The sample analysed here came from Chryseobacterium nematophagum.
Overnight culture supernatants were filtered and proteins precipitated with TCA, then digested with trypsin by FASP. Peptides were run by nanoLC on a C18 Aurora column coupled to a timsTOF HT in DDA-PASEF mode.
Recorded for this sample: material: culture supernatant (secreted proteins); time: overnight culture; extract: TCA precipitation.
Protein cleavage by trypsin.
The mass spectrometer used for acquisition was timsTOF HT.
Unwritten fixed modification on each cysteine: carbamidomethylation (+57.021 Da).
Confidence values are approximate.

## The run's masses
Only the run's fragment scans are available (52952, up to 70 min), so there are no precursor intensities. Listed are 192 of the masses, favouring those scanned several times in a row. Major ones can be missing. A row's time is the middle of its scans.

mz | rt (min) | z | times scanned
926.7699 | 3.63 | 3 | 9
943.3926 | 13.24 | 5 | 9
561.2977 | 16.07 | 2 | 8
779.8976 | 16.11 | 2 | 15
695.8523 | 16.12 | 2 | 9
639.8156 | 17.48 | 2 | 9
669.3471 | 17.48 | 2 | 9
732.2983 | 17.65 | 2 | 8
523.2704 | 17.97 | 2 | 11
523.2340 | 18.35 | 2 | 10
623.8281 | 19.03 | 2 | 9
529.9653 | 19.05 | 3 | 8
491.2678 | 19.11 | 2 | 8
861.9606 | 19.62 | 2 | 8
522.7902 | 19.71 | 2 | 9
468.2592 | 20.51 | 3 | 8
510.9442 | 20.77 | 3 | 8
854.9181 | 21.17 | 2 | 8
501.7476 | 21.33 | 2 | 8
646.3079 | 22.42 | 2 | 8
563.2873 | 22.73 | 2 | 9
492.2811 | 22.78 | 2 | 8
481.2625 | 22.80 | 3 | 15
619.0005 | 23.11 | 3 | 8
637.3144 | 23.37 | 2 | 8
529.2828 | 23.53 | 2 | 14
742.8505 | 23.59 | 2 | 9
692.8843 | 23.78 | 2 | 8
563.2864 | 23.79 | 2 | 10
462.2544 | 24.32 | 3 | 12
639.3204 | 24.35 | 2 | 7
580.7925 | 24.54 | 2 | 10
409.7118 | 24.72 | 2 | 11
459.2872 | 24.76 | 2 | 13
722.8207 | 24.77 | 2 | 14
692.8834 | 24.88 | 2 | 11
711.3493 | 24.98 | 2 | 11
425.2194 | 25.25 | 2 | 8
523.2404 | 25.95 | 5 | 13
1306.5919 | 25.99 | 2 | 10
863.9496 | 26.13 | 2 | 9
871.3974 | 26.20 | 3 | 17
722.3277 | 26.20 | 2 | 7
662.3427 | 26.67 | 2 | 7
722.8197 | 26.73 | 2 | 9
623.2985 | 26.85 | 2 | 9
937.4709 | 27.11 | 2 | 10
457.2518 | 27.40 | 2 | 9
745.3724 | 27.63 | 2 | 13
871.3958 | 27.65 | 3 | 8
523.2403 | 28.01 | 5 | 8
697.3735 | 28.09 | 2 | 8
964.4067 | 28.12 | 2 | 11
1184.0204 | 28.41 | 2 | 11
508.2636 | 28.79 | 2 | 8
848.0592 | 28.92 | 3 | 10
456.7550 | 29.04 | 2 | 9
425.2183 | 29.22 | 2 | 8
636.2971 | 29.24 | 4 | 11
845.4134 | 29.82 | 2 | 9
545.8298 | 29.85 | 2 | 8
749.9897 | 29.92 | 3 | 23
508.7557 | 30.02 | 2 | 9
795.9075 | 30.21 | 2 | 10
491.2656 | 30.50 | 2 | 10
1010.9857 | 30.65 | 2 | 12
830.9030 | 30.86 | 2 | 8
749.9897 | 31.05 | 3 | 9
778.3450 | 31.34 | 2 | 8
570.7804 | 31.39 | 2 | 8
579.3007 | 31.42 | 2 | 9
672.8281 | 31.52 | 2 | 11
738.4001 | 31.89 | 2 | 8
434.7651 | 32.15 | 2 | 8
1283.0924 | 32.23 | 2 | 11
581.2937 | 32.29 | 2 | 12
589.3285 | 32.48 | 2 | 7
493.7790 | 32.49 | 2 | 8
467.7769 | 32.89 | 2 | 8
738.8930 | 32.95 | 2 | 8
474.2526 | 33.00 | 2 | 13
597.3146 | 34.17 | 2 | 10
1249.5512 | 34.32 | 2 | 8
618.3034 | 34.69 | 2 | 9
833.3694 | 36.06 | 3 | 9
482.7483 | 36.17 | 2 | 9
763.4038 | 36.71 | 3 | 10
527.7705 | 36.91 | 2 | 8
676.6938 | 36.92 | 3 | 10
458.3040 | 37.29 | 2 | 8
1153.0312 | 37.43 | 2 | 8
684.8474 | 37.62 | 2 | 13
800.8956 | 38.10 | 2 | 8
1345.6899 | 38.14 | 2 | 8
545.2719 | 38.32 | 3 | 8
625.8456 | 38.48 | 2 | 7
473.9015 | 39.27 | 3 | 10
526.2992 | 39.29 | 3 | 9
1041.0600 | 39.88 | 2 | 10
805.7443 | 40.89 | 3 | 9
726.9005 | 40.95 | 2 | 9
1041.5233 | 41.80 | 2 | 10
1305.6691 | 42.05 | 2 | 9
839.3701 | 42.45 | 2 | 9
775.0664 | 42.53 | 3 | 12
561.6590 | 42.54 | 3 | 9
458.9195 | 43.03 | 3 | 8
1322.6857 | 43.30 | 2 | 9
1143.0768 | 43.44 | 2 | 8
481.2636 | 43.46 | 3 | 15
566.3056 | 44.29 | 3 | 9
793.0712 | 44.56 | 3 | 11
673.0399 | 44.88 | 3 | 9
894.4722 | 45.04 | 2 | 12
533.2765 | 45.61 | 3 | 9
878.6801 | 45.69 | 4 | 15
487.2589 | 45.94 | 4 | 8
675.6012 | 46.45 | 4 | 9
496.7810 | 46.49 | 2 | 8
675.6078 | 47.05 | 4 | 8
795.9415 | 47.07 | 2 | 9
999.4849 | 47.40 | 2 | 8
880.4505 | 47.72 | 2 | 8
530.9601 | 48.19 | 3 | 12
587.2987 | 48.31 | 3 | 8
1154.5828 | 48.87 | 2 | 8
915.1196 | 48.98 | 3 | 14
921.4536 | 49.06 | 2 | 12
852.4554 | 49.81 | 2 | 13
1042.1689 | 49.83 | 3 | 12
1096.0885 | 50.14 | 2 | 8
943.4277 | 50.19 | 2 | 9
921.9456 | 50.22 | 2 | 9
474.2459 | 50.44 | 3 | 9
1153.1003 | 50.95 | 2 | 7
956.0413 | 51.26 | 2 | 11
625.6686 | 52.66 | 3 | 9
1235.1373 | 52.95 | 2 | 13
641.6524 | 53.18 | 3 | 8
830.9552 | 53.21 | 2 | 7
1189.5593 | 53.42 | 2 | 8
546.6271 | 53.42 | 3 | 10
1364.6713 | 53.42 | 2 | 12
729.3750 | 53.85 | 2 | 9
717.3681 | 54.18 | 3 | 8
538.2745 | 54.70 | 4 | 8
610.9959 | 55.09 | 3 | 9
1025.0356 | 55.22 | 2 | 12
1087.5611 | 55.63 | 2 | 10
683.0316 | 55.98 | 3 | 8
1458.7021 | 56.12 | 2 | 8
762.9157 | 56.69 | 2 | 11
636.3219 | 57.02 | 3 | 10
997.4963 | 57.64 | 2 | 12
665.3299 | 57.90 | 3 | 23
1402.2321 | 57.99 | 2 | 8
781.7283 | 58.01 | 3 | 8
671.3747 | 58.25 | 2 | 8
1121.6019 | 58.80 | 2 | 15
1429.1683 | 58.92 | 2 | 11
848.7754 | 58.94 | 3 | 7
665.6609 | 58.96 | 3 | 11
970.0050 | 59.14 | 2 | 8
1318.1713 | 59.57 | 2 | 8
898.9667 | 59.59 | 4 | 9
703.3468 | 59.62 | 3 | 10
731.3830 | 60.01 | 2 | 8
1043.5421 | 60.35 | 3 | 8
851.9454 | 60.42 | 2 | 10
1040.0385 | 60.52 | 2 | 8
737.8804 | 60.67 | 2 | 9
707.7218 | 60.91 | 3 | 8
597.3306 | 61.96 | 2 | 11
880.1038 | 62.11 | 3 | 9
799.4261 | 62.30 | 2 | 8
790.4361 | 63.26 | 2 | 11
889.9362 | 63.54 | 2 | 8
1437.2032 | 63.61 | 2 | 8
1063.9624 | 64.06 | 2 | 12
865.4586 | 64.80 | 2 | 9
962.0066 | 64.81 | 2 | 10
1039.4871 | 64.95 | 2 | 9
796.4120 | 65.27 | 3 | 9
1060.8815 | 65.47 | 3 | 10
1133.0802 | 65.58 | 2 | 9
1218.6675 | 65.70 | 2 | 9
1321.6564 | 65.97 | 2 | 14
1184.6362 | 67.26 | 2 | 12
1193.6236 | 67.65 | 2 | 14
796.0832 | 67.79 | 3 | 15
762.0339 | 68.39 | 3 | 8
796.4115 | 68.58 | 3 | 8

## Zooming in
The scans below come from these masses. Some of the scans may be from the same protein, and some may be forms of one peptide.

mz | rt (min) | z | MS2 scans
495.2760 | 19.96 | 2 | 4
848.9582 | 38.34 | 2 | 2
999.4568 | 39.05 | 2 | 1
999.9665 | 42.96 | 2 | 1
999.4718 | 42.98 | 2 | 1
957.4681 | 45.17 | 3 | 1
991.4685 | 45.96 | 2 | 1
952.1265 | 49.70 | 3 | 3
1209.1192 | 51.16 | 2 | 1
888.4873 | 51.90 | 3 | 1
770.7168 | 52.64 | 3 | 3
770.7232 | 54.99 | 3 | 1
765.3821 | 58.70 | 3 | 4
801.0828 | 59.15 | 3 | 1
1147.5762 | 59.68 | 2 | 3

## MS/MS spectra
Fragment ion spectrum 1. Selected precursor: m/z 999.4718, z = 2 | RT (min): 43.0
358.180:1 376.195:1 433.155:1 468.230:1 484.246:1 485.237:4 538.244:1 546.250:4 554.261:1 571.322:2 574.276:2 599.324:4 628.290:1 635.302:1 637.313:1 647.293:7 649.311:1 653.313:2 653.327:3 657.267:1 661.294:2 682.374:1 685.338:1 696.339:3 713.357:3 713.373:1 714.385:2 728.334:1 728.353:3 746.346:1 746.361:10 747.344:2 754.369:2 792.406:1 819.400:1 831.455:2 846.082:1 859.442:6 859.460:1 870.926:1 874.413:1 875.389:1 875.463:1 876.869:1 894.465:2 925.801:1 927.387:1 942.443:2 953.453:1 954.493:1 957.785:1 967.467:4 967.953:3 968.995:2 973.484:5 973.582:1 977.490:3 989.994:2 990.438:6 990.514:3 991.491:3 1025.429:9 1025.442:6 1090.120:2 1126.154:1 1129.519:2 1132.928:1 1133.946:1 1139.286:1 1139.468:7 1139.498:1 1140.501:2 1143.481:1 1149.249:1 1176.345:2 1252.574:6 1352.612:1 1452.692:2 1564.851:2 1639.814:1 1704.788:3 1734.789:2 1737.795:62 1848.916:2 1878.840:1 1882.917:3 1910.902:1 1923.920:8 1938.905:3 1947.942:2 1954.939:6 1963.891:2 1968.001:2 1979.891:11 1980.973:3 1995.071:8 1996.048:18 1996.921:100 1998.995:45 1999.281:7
Peptide matches:
- M[+15.9949]LPGMTVINPCDYNQTK [0.98]
From: Transketolase family protein (D1632_15335, A0A3M7L853)
Annotated peaks:
y5+: 653.327
y8+: 1025.442
y9+: 1139.468
y10+: 1252.574
y12+: 1452.692
y15+: 1737.795
b3+: 358.180
b5+: 546.250
b6+: 647.293
b7+: 746.361
b8+: 859.442
b9+: 973.484
b7-H2O+: 728.353
a8+: 831.455
parent-CH4SO++: 967.467
parent-H2O++: 990.438
int. PGMTVI: 599.324

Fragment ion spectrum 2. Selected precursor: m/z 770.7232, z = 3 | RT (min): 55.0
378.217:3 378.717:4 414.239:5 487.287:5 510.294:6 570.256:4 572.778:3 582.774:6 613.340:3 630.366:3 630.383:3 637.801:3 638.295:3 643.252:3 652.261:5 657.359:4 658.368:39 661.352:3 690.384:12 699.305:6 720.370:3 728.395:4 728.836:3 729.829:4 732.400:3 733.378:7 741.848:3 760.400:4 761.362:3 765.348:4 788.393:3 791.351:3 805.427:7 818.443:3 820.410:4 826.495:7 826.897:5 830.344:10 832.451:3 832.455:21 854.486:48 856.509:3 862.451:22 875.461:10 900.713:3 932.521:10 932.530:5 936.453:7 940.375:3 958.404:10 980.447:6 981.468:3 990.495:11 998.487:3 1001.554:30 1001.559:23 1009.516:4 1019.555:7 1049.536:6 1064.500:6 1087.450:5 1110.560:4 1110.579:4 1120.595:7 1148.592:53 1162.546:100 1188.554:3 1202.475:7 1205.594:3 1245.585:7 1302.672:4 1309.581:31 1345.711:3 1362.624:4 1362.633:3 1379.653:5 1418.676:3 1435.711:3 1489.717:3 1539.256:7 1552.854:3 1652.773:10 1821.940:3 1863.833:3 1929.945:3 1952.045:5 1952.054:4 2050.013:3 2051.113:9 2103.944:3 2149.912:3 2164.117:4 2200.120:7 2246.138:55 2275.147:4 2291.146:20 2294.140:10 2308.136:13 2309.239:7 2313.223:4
Peptide matches:
- FGRPTVPVFM[+15.9949]PEDMPFEIGK [0.90]
From: Transketolase family protein (D1632_15335, A0A3M7L853)
Annotated peaks:
y6+: 690.384
y8+: 936.453
y10+: 1162.546
y11+: 1309.581
y12++: 728.836
y14+: 1652.773
y14++: 826.897
b6+: 658.368
b7++: 378.217
b8+: 854.486
b9+: 1001.559
b10+: 1148.592
b13+: 1489.717
y10-H2O++: 572.778
y11-CH4SO+: 1245.585
a8+: 826.495
a10+: 1120.595

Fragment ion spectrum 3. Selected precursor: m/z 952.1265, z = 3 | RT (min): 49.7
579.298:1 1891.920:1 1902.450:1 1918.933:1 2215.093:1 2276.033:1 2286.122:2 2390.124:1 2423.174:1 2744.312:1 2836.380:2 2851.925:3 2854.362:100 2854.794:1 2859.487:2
Peptide matches:
- ICASHAGLTLGEDGATHQVLEDIGMMK [0.60]
From: Transketolase family protein (D1632_15335, A0A3M7L853), if the peptide is right
Annotated peaks:
y5+: 579.298
y21+: 2215.093
y22+: 2286.122
y23+: 2423.174
b19+: 1918.933
b22+: 2276.033
parent+: 2854.362

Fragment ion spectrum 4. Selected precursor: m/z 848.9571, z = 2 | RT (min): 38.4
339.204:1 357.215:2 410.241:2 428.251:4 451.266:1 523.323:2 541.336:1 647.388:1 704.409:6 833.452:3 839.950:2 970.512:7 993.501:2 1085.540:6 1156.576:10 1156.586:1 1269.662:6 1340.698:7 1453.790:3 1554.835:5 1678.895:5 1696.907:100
Peptide matches:
- AATIAIADHEGPVYLR [0.99]
From: Transketolase family protein (D1632_15335, A0A3M7L853)
Annotated peaks:
y3+: 451.266
y5+: 647.388
y6+: 704.409
y7+: 833.452
y8+: 970.512
y9+: 1085.540
y10+: 1156.576
y11+: 1269.662
y12+: 1340.698
y13+: 1453.790
y14+: 1554.835
b4+: 357.215
b5+: 428.251
b6+: 541.336
b10+: 993.501
b4-H2O+: 339.204
b5-H2O+: 410.241
b6-H2O+: 523.323
parent-H2O++: 839.950
parent+: 1696.907

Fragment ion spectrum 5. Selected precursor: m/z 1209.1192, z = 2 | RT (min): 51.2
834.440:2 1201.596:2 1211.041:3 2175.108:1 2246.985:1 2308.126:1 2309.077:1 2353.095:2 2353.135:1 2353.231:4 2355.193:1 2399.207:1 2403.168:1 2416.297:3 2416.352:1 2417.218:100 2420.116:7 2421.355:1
Peptide matches:
- IVTAEEHNYLGGLGESIAGM[+15.9949]LAR [0.60]
From: Transketolase family protein (D1632_15335, A0A3M7L853), if the peptide is right
Annotated peaks:
y8+: 834.440
parent+: 2417.218

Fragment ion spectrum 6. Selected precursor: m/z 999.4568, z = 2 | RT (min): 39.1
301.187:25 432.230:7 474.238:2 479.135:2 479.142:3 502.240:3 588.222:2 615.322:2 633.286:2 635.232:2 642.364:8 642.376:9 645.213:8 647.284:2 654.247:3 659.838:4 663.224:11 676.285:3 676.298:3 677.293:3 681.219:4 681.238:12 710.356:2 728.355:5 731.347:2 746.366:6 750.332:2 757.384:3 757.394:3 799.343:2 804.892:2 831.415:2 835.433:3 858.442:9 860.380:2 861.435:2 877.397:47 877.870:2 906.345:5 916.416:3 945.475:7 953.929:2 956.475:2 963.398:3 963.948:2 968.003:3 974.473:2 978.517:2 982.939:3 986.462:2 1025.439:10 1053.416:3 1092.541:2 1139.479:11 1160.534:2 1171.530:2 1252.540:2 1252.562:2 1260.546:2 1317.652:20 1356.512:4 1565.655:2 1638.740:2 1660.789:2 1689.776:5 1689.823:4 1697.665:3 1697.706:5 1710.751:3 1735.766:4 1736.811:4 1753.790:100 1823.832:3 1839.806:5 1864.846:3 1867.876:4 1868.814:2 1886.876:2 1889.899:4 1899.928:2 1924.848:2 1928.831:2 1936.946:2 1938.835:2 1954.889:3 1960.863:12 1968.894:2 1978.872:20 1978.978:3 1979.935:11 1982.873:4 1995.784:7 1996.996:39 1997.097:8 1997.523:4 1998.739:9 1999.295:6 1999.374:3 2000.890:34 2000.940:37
The same precursor as scan 1, but 4 min earlier. A modification may sit on another residue here, which would move the fragments between the two sites. Recurring here: that scan's b6+, y8+, y9+ and y10+.
Peptide matches:
- MLPGM[+15.9949]TVINPCDYNQTK [0.90]
From: Transketolase family protein (D1632_15335, A0A3M7L853)
Annotated peaks:
y8+: 1025.439
y9+: 1139.479
y10+: 1252.562
y15+: 1753.790
y15++: 877.397
b6+: 647.284
y15-H2O+: 1735.766

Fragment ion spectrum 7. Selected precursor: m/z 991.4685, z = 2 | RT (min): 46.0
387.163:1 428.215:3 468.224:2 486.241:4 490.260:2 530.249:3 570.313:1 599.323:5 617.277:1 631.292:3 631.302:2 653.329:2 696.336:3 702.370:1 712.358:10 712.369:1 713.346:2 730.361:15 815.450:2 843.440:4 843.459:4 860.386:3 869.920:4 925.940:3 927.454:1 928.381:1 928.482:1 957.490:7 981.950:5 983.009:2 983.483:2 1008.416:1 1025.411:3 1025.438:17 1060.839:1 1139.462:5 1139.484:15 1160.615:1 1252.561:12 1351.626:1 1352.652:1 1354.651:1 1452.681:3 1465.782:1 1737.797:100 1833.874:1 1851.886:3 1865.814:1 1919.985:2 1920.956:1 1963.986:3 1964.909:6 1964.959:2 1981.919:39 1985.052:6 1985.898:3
Compared with scan 6, the neutral mass is about 15.98 Da lighter. The peaks in common include scan 6's y8+, y9+ and y10+. Shifted by that mass: scan 6's b6+ to 631.292, y15+ to 1737.797.
Peptide matches:
- MLPGMTVINPCDYNQTK [0.99]
From: Transketolase family protein (D1632_15335, A0A3M7L853)
Annotated peaks:
y4+: 490.260
y5+: 653.329
y7+: 928.381
y8+: 1025.438
y9+: 1139.484
y10+: 1252.561
y11+: 1351.626
y12+: 1452.681
y15+: 1737.797
y16++: 925.940
b5+: 530.249
b6+: 631.292
b7+: 730.361
b8+: 843.440
b9+: 957.490
y8-NH3+: 1008.416
y15-H2O++: 860.386
y16-NH3+: 1833.874
b7-H2O+: 712.358
a7+: 702.370
a8+: 815.450
parent+: 1981.919
int. PGMTVI: 599.323

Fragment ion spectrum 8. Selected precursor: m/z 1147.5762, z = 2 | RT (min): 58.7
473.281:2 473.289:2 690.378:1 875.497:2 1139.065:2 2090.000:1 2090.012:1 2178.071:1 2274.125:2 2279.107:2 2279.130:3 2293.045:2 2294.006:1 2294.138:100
Peptide matches:
- FGRPTVPVFMPEDMPFEIGK [0.60]
From: Transketolase family protein (D1632_15335, A0A3M7L853), if the peptide is right
Annotated peaks:
y6+: 690.378
y18+: 2090.012
parent-NH3++: 1139.065
parent+: 2294.138

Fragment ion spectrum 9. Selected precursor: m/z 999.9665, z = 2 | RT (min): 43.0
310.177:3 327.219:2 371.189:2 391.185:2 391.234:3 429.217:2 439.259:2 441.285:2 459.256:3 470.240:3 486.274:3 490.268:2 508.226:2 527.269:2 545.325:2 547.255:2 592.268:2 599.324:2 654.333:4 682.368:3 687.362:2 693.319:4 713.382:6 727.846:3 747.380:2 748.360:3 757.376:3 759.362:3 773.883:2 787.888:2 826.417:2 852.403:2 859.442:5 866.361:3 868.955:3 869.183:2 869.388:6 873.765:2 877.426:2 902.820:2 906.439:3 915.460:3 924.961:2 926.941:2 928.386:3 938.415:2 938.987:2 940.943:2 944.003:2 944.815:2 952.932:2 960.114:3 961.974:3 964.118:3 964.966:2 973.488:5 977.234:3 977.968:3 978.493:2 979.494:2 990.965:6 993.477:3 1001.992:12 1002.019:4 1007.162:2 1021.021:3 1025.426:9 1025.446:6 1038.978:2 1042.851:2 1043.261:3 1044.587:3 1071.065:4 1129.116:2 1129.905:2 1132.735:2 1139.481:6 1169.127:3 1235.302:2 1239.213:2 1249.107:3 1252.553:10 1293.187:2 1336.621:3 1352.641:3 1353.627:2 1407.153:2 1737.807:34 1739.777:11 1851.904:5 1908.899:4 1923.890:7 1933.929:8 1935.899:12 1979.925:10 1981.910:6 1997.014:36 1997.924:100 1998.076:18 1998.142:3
Peptide matches:
- M[+15.9949]LPGMTVINPCDYNQTK selected as M+1 [0.65]
From: Transketolase family protein (D1632_15335, A0A3M7L853), if the peptide is right
Annotated peaks:
y4+: 490.268
y7+: 928.386
y8+: 1025.426
y9+: 1139.481
y10+: 1252.553
y15+: 1737.807
y15++: 869.388
b8+: 859.442
b9+: 973.488
parent-NH3++: 990.965
parent+: 1997.924

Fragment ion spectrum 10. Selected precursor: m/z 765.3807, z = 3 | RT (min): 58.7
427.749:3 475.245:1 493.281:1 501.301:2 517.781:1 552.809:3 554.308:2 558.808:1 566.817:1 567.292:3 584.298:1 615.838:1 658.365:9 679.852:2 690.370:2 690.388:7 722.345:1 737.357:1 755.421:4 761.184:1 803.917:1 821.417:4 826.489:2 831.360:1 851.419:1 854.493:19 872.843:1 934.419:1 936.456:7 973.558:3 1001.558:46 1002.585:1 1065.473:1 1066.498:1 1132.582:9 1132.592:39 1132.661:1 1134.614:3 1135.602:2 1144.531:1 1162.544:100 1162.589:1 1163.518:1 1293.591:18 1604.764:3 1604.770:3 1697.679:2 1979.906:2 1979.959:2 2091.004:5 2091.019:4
Relative to scan 2, the neutral mass is about 16.03 Da lighter. Recurring here: that scan's b6+, b8+, b9+, y6+, y8+ and y10+.
Peptide matches:
- FGRPTVPVFMPEDMPFEIGK [0.99]
From: Transketolase family protein (D1632_15335, A0A3M7L853)
Annotated peaks:
y6+: 690.388
y7+: 821.417
y8+: 936.456
y9+: 1065.473
y10+: 1162.544
y11+: 1293.591
b6+: 658.365
b7+: 755.421
b8+: 854.493
b8++: 427.749
b9+: 1001.558
b10+: 1132.592
b12++: 679.852
b13++: 737.357
b14+: 1604.764
b15++: 851.419
b18+: 2091.004
y10-H2O+: 1144.531
a8+: 826.489
a9+: 973.558

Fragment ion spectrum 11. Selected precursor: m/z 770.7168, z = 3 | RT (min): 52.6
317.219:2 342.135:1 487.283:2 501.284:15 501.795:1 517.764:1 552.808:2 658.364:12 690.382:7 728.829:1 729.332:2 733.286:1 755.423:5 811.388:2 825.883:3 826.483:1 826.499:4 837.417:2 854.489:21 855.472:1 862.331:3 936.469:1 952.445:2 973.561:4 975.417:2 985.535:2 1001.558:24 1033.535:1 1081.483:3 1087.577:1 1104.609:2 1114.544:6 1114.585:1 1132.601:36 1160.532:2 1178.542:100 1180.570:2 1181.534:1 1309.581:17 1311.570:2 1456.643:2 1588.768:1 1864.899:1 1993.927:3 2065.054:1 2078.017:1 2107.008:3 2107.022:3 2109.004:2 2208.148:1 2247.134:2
Same precursor as scan 2, but 2 min earlier. A modification may sit on another residue here, which would move the fragments between the two sites. The peaks in common include scan 2's b6+, b8+, b9+, y6+, y11+ and y12++.
Peptide matches:
- FGRPTVPVFMPEDM[+15.9949]PFEIGK [0.99]
From: Transketolase family protein (D1632_15335, A0A3M7L853)
Annotated peaks:
y3+: 317.219
y6+: 690.382
y7+: 837.417
y8+: 952.445
y9+: 1081.483
y10+: 1178.542
y11+: 1309.581
y12+: 1456.643
y12++: 728.829
b6+: 658.364
b7+: 755.423
b8+: 854.489
b9+: 1001.558
b9++: 501.284
b10+: 1132.601
b16+: 1864.899
b17+: 1993.927
b18+: 2107.008
y10-CH4SO+: 1114.544
y10-H2O+: 1160.532
y14-CH4SO+: 1588.768
b10-H2O+: 1114.585
a8+: 826.499
a9+: 973.561
a10+: 1104.609
int. PEDM[+15.9949]PF: 733.286
y12++ 13C: 729.332

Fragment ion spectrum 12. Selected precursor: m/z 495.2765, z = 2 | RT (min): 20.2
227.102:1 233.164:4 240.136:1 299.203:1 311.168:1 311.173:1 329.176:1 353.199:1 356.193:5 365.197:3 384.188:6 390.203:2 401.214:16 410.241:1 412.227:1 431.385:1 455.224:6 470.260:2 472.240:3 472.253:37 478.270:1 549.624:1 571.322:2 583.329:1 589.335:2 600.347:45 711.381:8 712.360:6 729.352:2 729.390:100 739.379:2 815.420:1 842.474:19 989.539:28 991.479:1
Peptide matches:
- FIEKAPER [0.99]
From: Transketolase family protein (D1632_15335, A0A3M7L853)
Annotated peaks:
y3+: 401.214
y4+: 472.253
y5+: 600.347
y6+: 729.390
y6++: 365.197
y7+: 842.474
b3+: 390.203
b5+: 589.335
y3-NH3+: 384.188
y4-NH3+: 455.224
y6-H2O+: 711.381
y6-NH3+: 712.360
y6-H2O++: 356.193
b5-H2O+: 571.322
a2+: 233.164
parent+: 989.539
int. PE: 227.102

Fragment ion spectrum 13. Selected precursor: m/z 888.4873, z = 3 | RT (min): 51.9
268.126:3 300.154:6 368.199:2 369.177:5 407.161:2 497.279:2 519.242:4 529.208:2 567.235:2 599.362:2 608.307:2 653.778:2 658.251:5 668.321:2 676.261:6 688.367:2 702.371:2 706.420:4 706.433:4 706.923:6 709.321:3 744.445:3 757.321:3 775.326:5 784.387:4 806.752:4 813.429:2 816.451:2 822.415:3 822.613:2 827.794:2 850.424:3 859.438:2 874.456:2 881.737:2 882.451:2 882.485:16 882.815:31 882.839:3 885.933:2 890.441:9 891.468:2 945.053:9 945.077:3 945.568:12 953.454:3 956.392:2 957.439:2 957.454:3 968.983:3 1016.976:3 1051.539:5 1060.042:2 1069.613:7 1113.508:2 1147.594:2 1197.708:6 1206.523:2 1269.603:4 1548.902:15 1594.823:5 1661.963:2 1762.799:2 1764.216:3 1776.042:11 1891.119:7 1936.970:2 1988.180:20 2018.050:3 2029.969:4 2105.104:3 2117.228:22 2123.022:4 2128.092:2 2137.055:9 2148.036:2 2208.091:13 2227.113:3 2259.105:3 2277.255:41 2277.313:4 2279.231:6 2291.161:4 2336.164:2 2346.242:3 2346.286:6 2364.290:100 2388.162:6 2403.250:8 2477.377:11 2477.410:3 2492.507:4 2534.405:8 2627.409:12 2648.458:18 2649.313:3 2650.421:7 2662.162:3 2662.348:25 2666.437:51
Peptide matches:
- EGISCEVINIHTIKPLDEEIILK [0.99]
From: Transketolase family protein (D1632_15335, A0A3M7L853)
Annotated peaks:
y6+: 744.445
y9+: 1069.613
y10+: 1197.708
y10++: 599.362
y12++: 706.420
y13+: 1548.902
y14+: 1661.963
y15+: 1776.042
y16++: 945.053
y17+: 1988.180
y18+: 2117.228
y19+: 2277.255
y20+: 2364.290
y21+: 2477.377
y22+: 2534.405
b3+: 300.154
b6+: 676.261
b7+: 775.326
b14+: 1594.823
b20+: 2291.161
y20-H2O+: 2346.286
b4-H2O+: 369.177
b5-H2O+: 529.208
b6-H2O+: 658.251
b7-H2O+: 757.321
b12-H2O++: 668.321
parent-H2O+++: 882.485
parent-NH3+++: 882.815
y12++ 13C: 706.923

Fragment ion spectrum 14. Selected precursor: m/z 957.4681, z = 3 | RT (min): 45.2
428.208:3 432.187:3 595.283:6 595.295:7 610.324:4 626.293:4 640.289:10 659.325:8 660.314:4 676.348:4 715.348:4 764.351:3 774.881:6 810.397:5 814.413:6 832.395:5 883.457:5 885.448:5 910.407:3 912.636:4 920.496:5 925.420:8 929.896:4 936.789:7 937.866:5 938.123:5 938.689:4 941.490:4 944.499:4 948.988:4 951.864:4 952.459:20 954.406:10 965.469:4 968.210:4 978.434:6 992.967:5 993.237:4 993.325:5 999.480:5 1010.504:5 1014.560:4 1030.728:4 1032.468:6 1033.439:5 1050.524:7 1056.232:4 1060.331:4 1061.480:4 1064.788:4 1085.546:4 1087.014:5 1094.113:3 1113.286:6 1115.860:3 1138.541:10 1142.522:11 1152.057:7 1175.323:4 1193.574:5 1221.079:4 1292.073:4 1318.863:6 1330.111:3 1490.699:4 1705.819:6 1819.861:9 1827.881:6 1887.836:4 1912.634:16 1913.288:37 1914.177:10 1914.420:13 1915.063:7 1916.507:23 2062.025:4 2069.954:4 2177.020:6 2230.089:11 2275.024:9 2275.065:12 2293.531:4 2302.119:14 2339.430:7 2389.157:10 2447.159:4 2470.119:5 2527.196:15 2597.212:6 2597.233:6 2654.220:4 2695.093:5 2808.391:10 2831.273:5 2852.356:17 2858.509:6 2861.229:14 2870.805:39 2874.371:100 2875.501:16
Peptide matches:
- ICASHAGLTLGEDGATHQVLEDIGM[+15.9949]MK [0.50]
- ICASHAGLTLGEDGATHQVLEDIGMM[+15.9949]K [0.40]
The peaks do not settle the modification site.
From: Transketolase family protein (D1632_15335, A0A3M7L853)
Annotated peaks under the best match:
y5+: 595.295
y8+: 952.459
y22+: 2302.119
y25+: 2597.233
b4+: 432.187
b6+: 640.289
b8+: 810.397
b18+: 1819.861
b22++: 1138.541
b23+: 2389.157

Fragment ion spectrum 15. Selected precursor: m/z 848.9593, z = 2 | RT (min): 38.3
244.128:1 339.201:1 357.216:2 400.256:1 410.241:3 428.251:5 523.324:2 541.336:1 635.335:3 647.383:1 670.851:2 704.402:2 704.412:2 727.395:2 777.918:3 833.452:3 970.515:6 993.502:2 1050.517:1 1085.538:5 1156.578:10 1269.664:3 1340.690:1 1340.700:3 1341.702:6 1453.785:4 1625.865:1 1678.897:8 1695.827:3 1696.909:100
The same precursor as scan 4 and at about the same time. Shared peaks include scan 4's y6+, y7+, y8+, y9+, y10+, y11+, y12+ and y13+.
Peptide matches:
- AATIAIADHEGPVYLR [0.99]
From: Transketolase family protein (D1632_15335, A0A3M7L853)
Annotated peaks:
y5+: 647.383
y6+: 704.412
y7+: 833.452
y8+: 970.515
y9+: 1085.538
y10+: 1156.578
y11+: 1269.664
y11++: 635.335
y12+: 1340.700
y12++: 670.851
y13+: 1453.785
y14++: 777.918
y15+: 1625.865
b3+: 244.128
b4+: 357.216
b5+: 428.251
b6+: 541.336
b8+: 727.395
b10+: 993.502
b11+: 1050.517
b4-H2O+: 339.201
b5-H2O+: 410.241
b6-H2O+: 523.324
a5+: 400.256
parent+: 1696.909

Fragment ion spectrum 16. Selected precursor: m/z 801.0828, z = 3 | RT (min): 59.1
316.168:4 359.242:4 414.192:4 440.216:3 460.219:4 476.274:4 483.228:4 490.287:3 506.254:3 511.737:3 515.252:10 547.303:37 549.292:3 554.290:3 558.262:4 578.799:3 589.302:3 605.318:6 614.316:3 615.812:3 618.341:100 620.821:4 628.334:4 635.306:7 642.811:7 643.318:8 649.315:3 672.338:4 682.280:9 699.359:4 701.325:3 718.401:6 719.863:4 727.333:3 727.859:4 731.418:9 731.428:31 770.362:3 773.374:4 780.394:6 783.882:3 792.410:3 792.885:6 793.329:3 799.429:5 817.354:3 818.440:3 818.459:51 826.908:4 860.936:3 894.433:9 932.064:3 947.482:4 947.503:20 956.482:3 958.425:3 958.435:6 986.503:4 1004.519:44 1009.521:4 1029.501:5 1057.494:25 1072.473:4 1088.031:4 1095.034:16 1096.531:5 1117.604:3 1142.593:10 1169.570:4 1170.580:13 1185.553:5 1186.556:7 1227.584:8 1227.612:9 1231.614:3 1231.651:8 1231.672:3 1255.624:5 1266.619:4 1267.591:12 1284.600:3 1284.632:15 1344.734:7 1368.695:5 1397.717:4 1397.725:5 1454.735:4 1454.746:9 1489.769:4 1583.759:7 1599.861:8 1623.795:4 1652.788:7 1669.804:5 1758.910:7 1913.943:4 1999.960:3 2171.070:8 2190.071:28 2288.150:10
Peptide matches:
- IVTAEEHNYLGGLGESIAGMLAR [0.99]
From: Transketolase family protein (D1632_15335, A0A3M7L853)
Annotated peaks:
y3+: 359.242
y4+: 490.287
y5+: 547.303
y6+: 618.341
y7+: 731.428
y8+: 818.459
y9+: 947.503
y10+: 1004.519
y11+: 1117.604
y13+: 1231.651
y14+: 1344.734
y17+: 1758.910
y21++: 1095.034
y22+: 2288.150
b7+: 780.394
b8+: 894.433
b9+: 1057.494
b10+: 1170.580
b11+: 1227.612
b11++: 614.316
b12+: 1284.632
b12++: 642.811
b13+: 1397.717
b13++: 699.359
b14+: 1454.735
b14++: 727.859
b15+: 1583.759
b19++: 956.482
y10-H2O+: 986.503
y15-H2O+: 1489.769
y19-NH3+: 1999.960
y21-H2O+: 2171.070
b12-H2O+: 1266.619
b12-NH3+: 1267.591
b15-NH3++: 783.882
b16-H2O+: 1652.788
b16-H2O++: 826.908
b19-H2O++: 947.482
a9+: 1029.501
a10+: 1142.593
int. MLA: 316.168
b12++ 13C: 643.318

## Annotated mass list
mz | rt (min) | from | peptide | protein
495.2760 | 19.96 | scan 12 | FIEKAPER | Transketolase family protein (A0A3M7L853)
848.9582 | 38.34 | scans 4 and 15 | AATIAIADHEGPVYLR | Transketolase family protein (A0A3M7L853)
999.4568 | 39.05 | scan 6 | MLPGM[+15.9949]TVINPCDYNQTK | Transketolase family protein (A0A3M7L853)
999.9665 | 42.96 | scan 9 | M[+15.9949]LPGMTVINPCDYNQTK selected as M+1 (uncertain) | Transketolase family protein (A0A3M7L853), if the peptide is right
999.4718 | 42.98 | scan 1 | M[+15.9949]LPGMTVINPCDYNQTK | Transketolase family protein (A0A3M7L853)
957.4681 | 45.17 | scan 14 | ICASHAGLTLGEDGATHQVLEDIGM[+15.9949]MK (site uncertain) | Transketolase family protein (A0A3M7L853)
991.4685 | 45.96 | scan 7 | MLPGMTVINPCDYNQTK | Transketolase family protein (A0A3M7L853)
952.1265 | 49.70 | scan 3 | ICASHAGLTLGEDGATHQVLEDIGMMK (uncertain) | Transketolase family protein (A0A3M7L853), if the peptide is right
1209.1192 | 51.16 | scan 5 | IVTAEEHNYLGGLGESIAGM[+15.9949]LAR (uncertain) | Transketolase family protein (A0A3M7L853), if the peptide is right
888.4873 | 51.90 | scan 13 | EGISCEVINIHTIKPLDEEIILK | Transketolase family protein (A0A3M7L853)
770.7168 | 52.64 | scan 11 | FGRPTVPVFMPEDM[+15.9949]PFEIGK | Transketolase family protein (A0A3M7L853)
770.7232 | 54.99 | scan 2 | FGRPTVPVFM[+15.9949]PEDMPFEIGK | Transketolase family protein (A0A3M7L853)
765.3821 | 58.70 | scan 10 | FGRPTVPVFMPEDMPFEIGK | Transketolase family protein (A0A3M7L853)
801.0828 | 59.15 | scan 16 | IVTAEEHNYLGGLGESIAGMLAR | Transketolase family protein (A0A3M7L853)
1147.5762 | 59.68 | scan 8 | FGRPTVPVFMPEDMPFEIGK (uncertain) | Transketolase family protein (A0A3M7L853), if the peptide is right

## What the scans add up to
- Scans 1, 2, 4, 6, 7, 10, 11, 12, 13, 14, 15 and 16: 7 peptides of Transketolase family protein (D1632_15335, A0A3M7L853). These scans cover residues 45-52, 107-186, 218-240 and 248-270 of its 314 residues. Scans 3, 5, 8 and 9 may belong here too.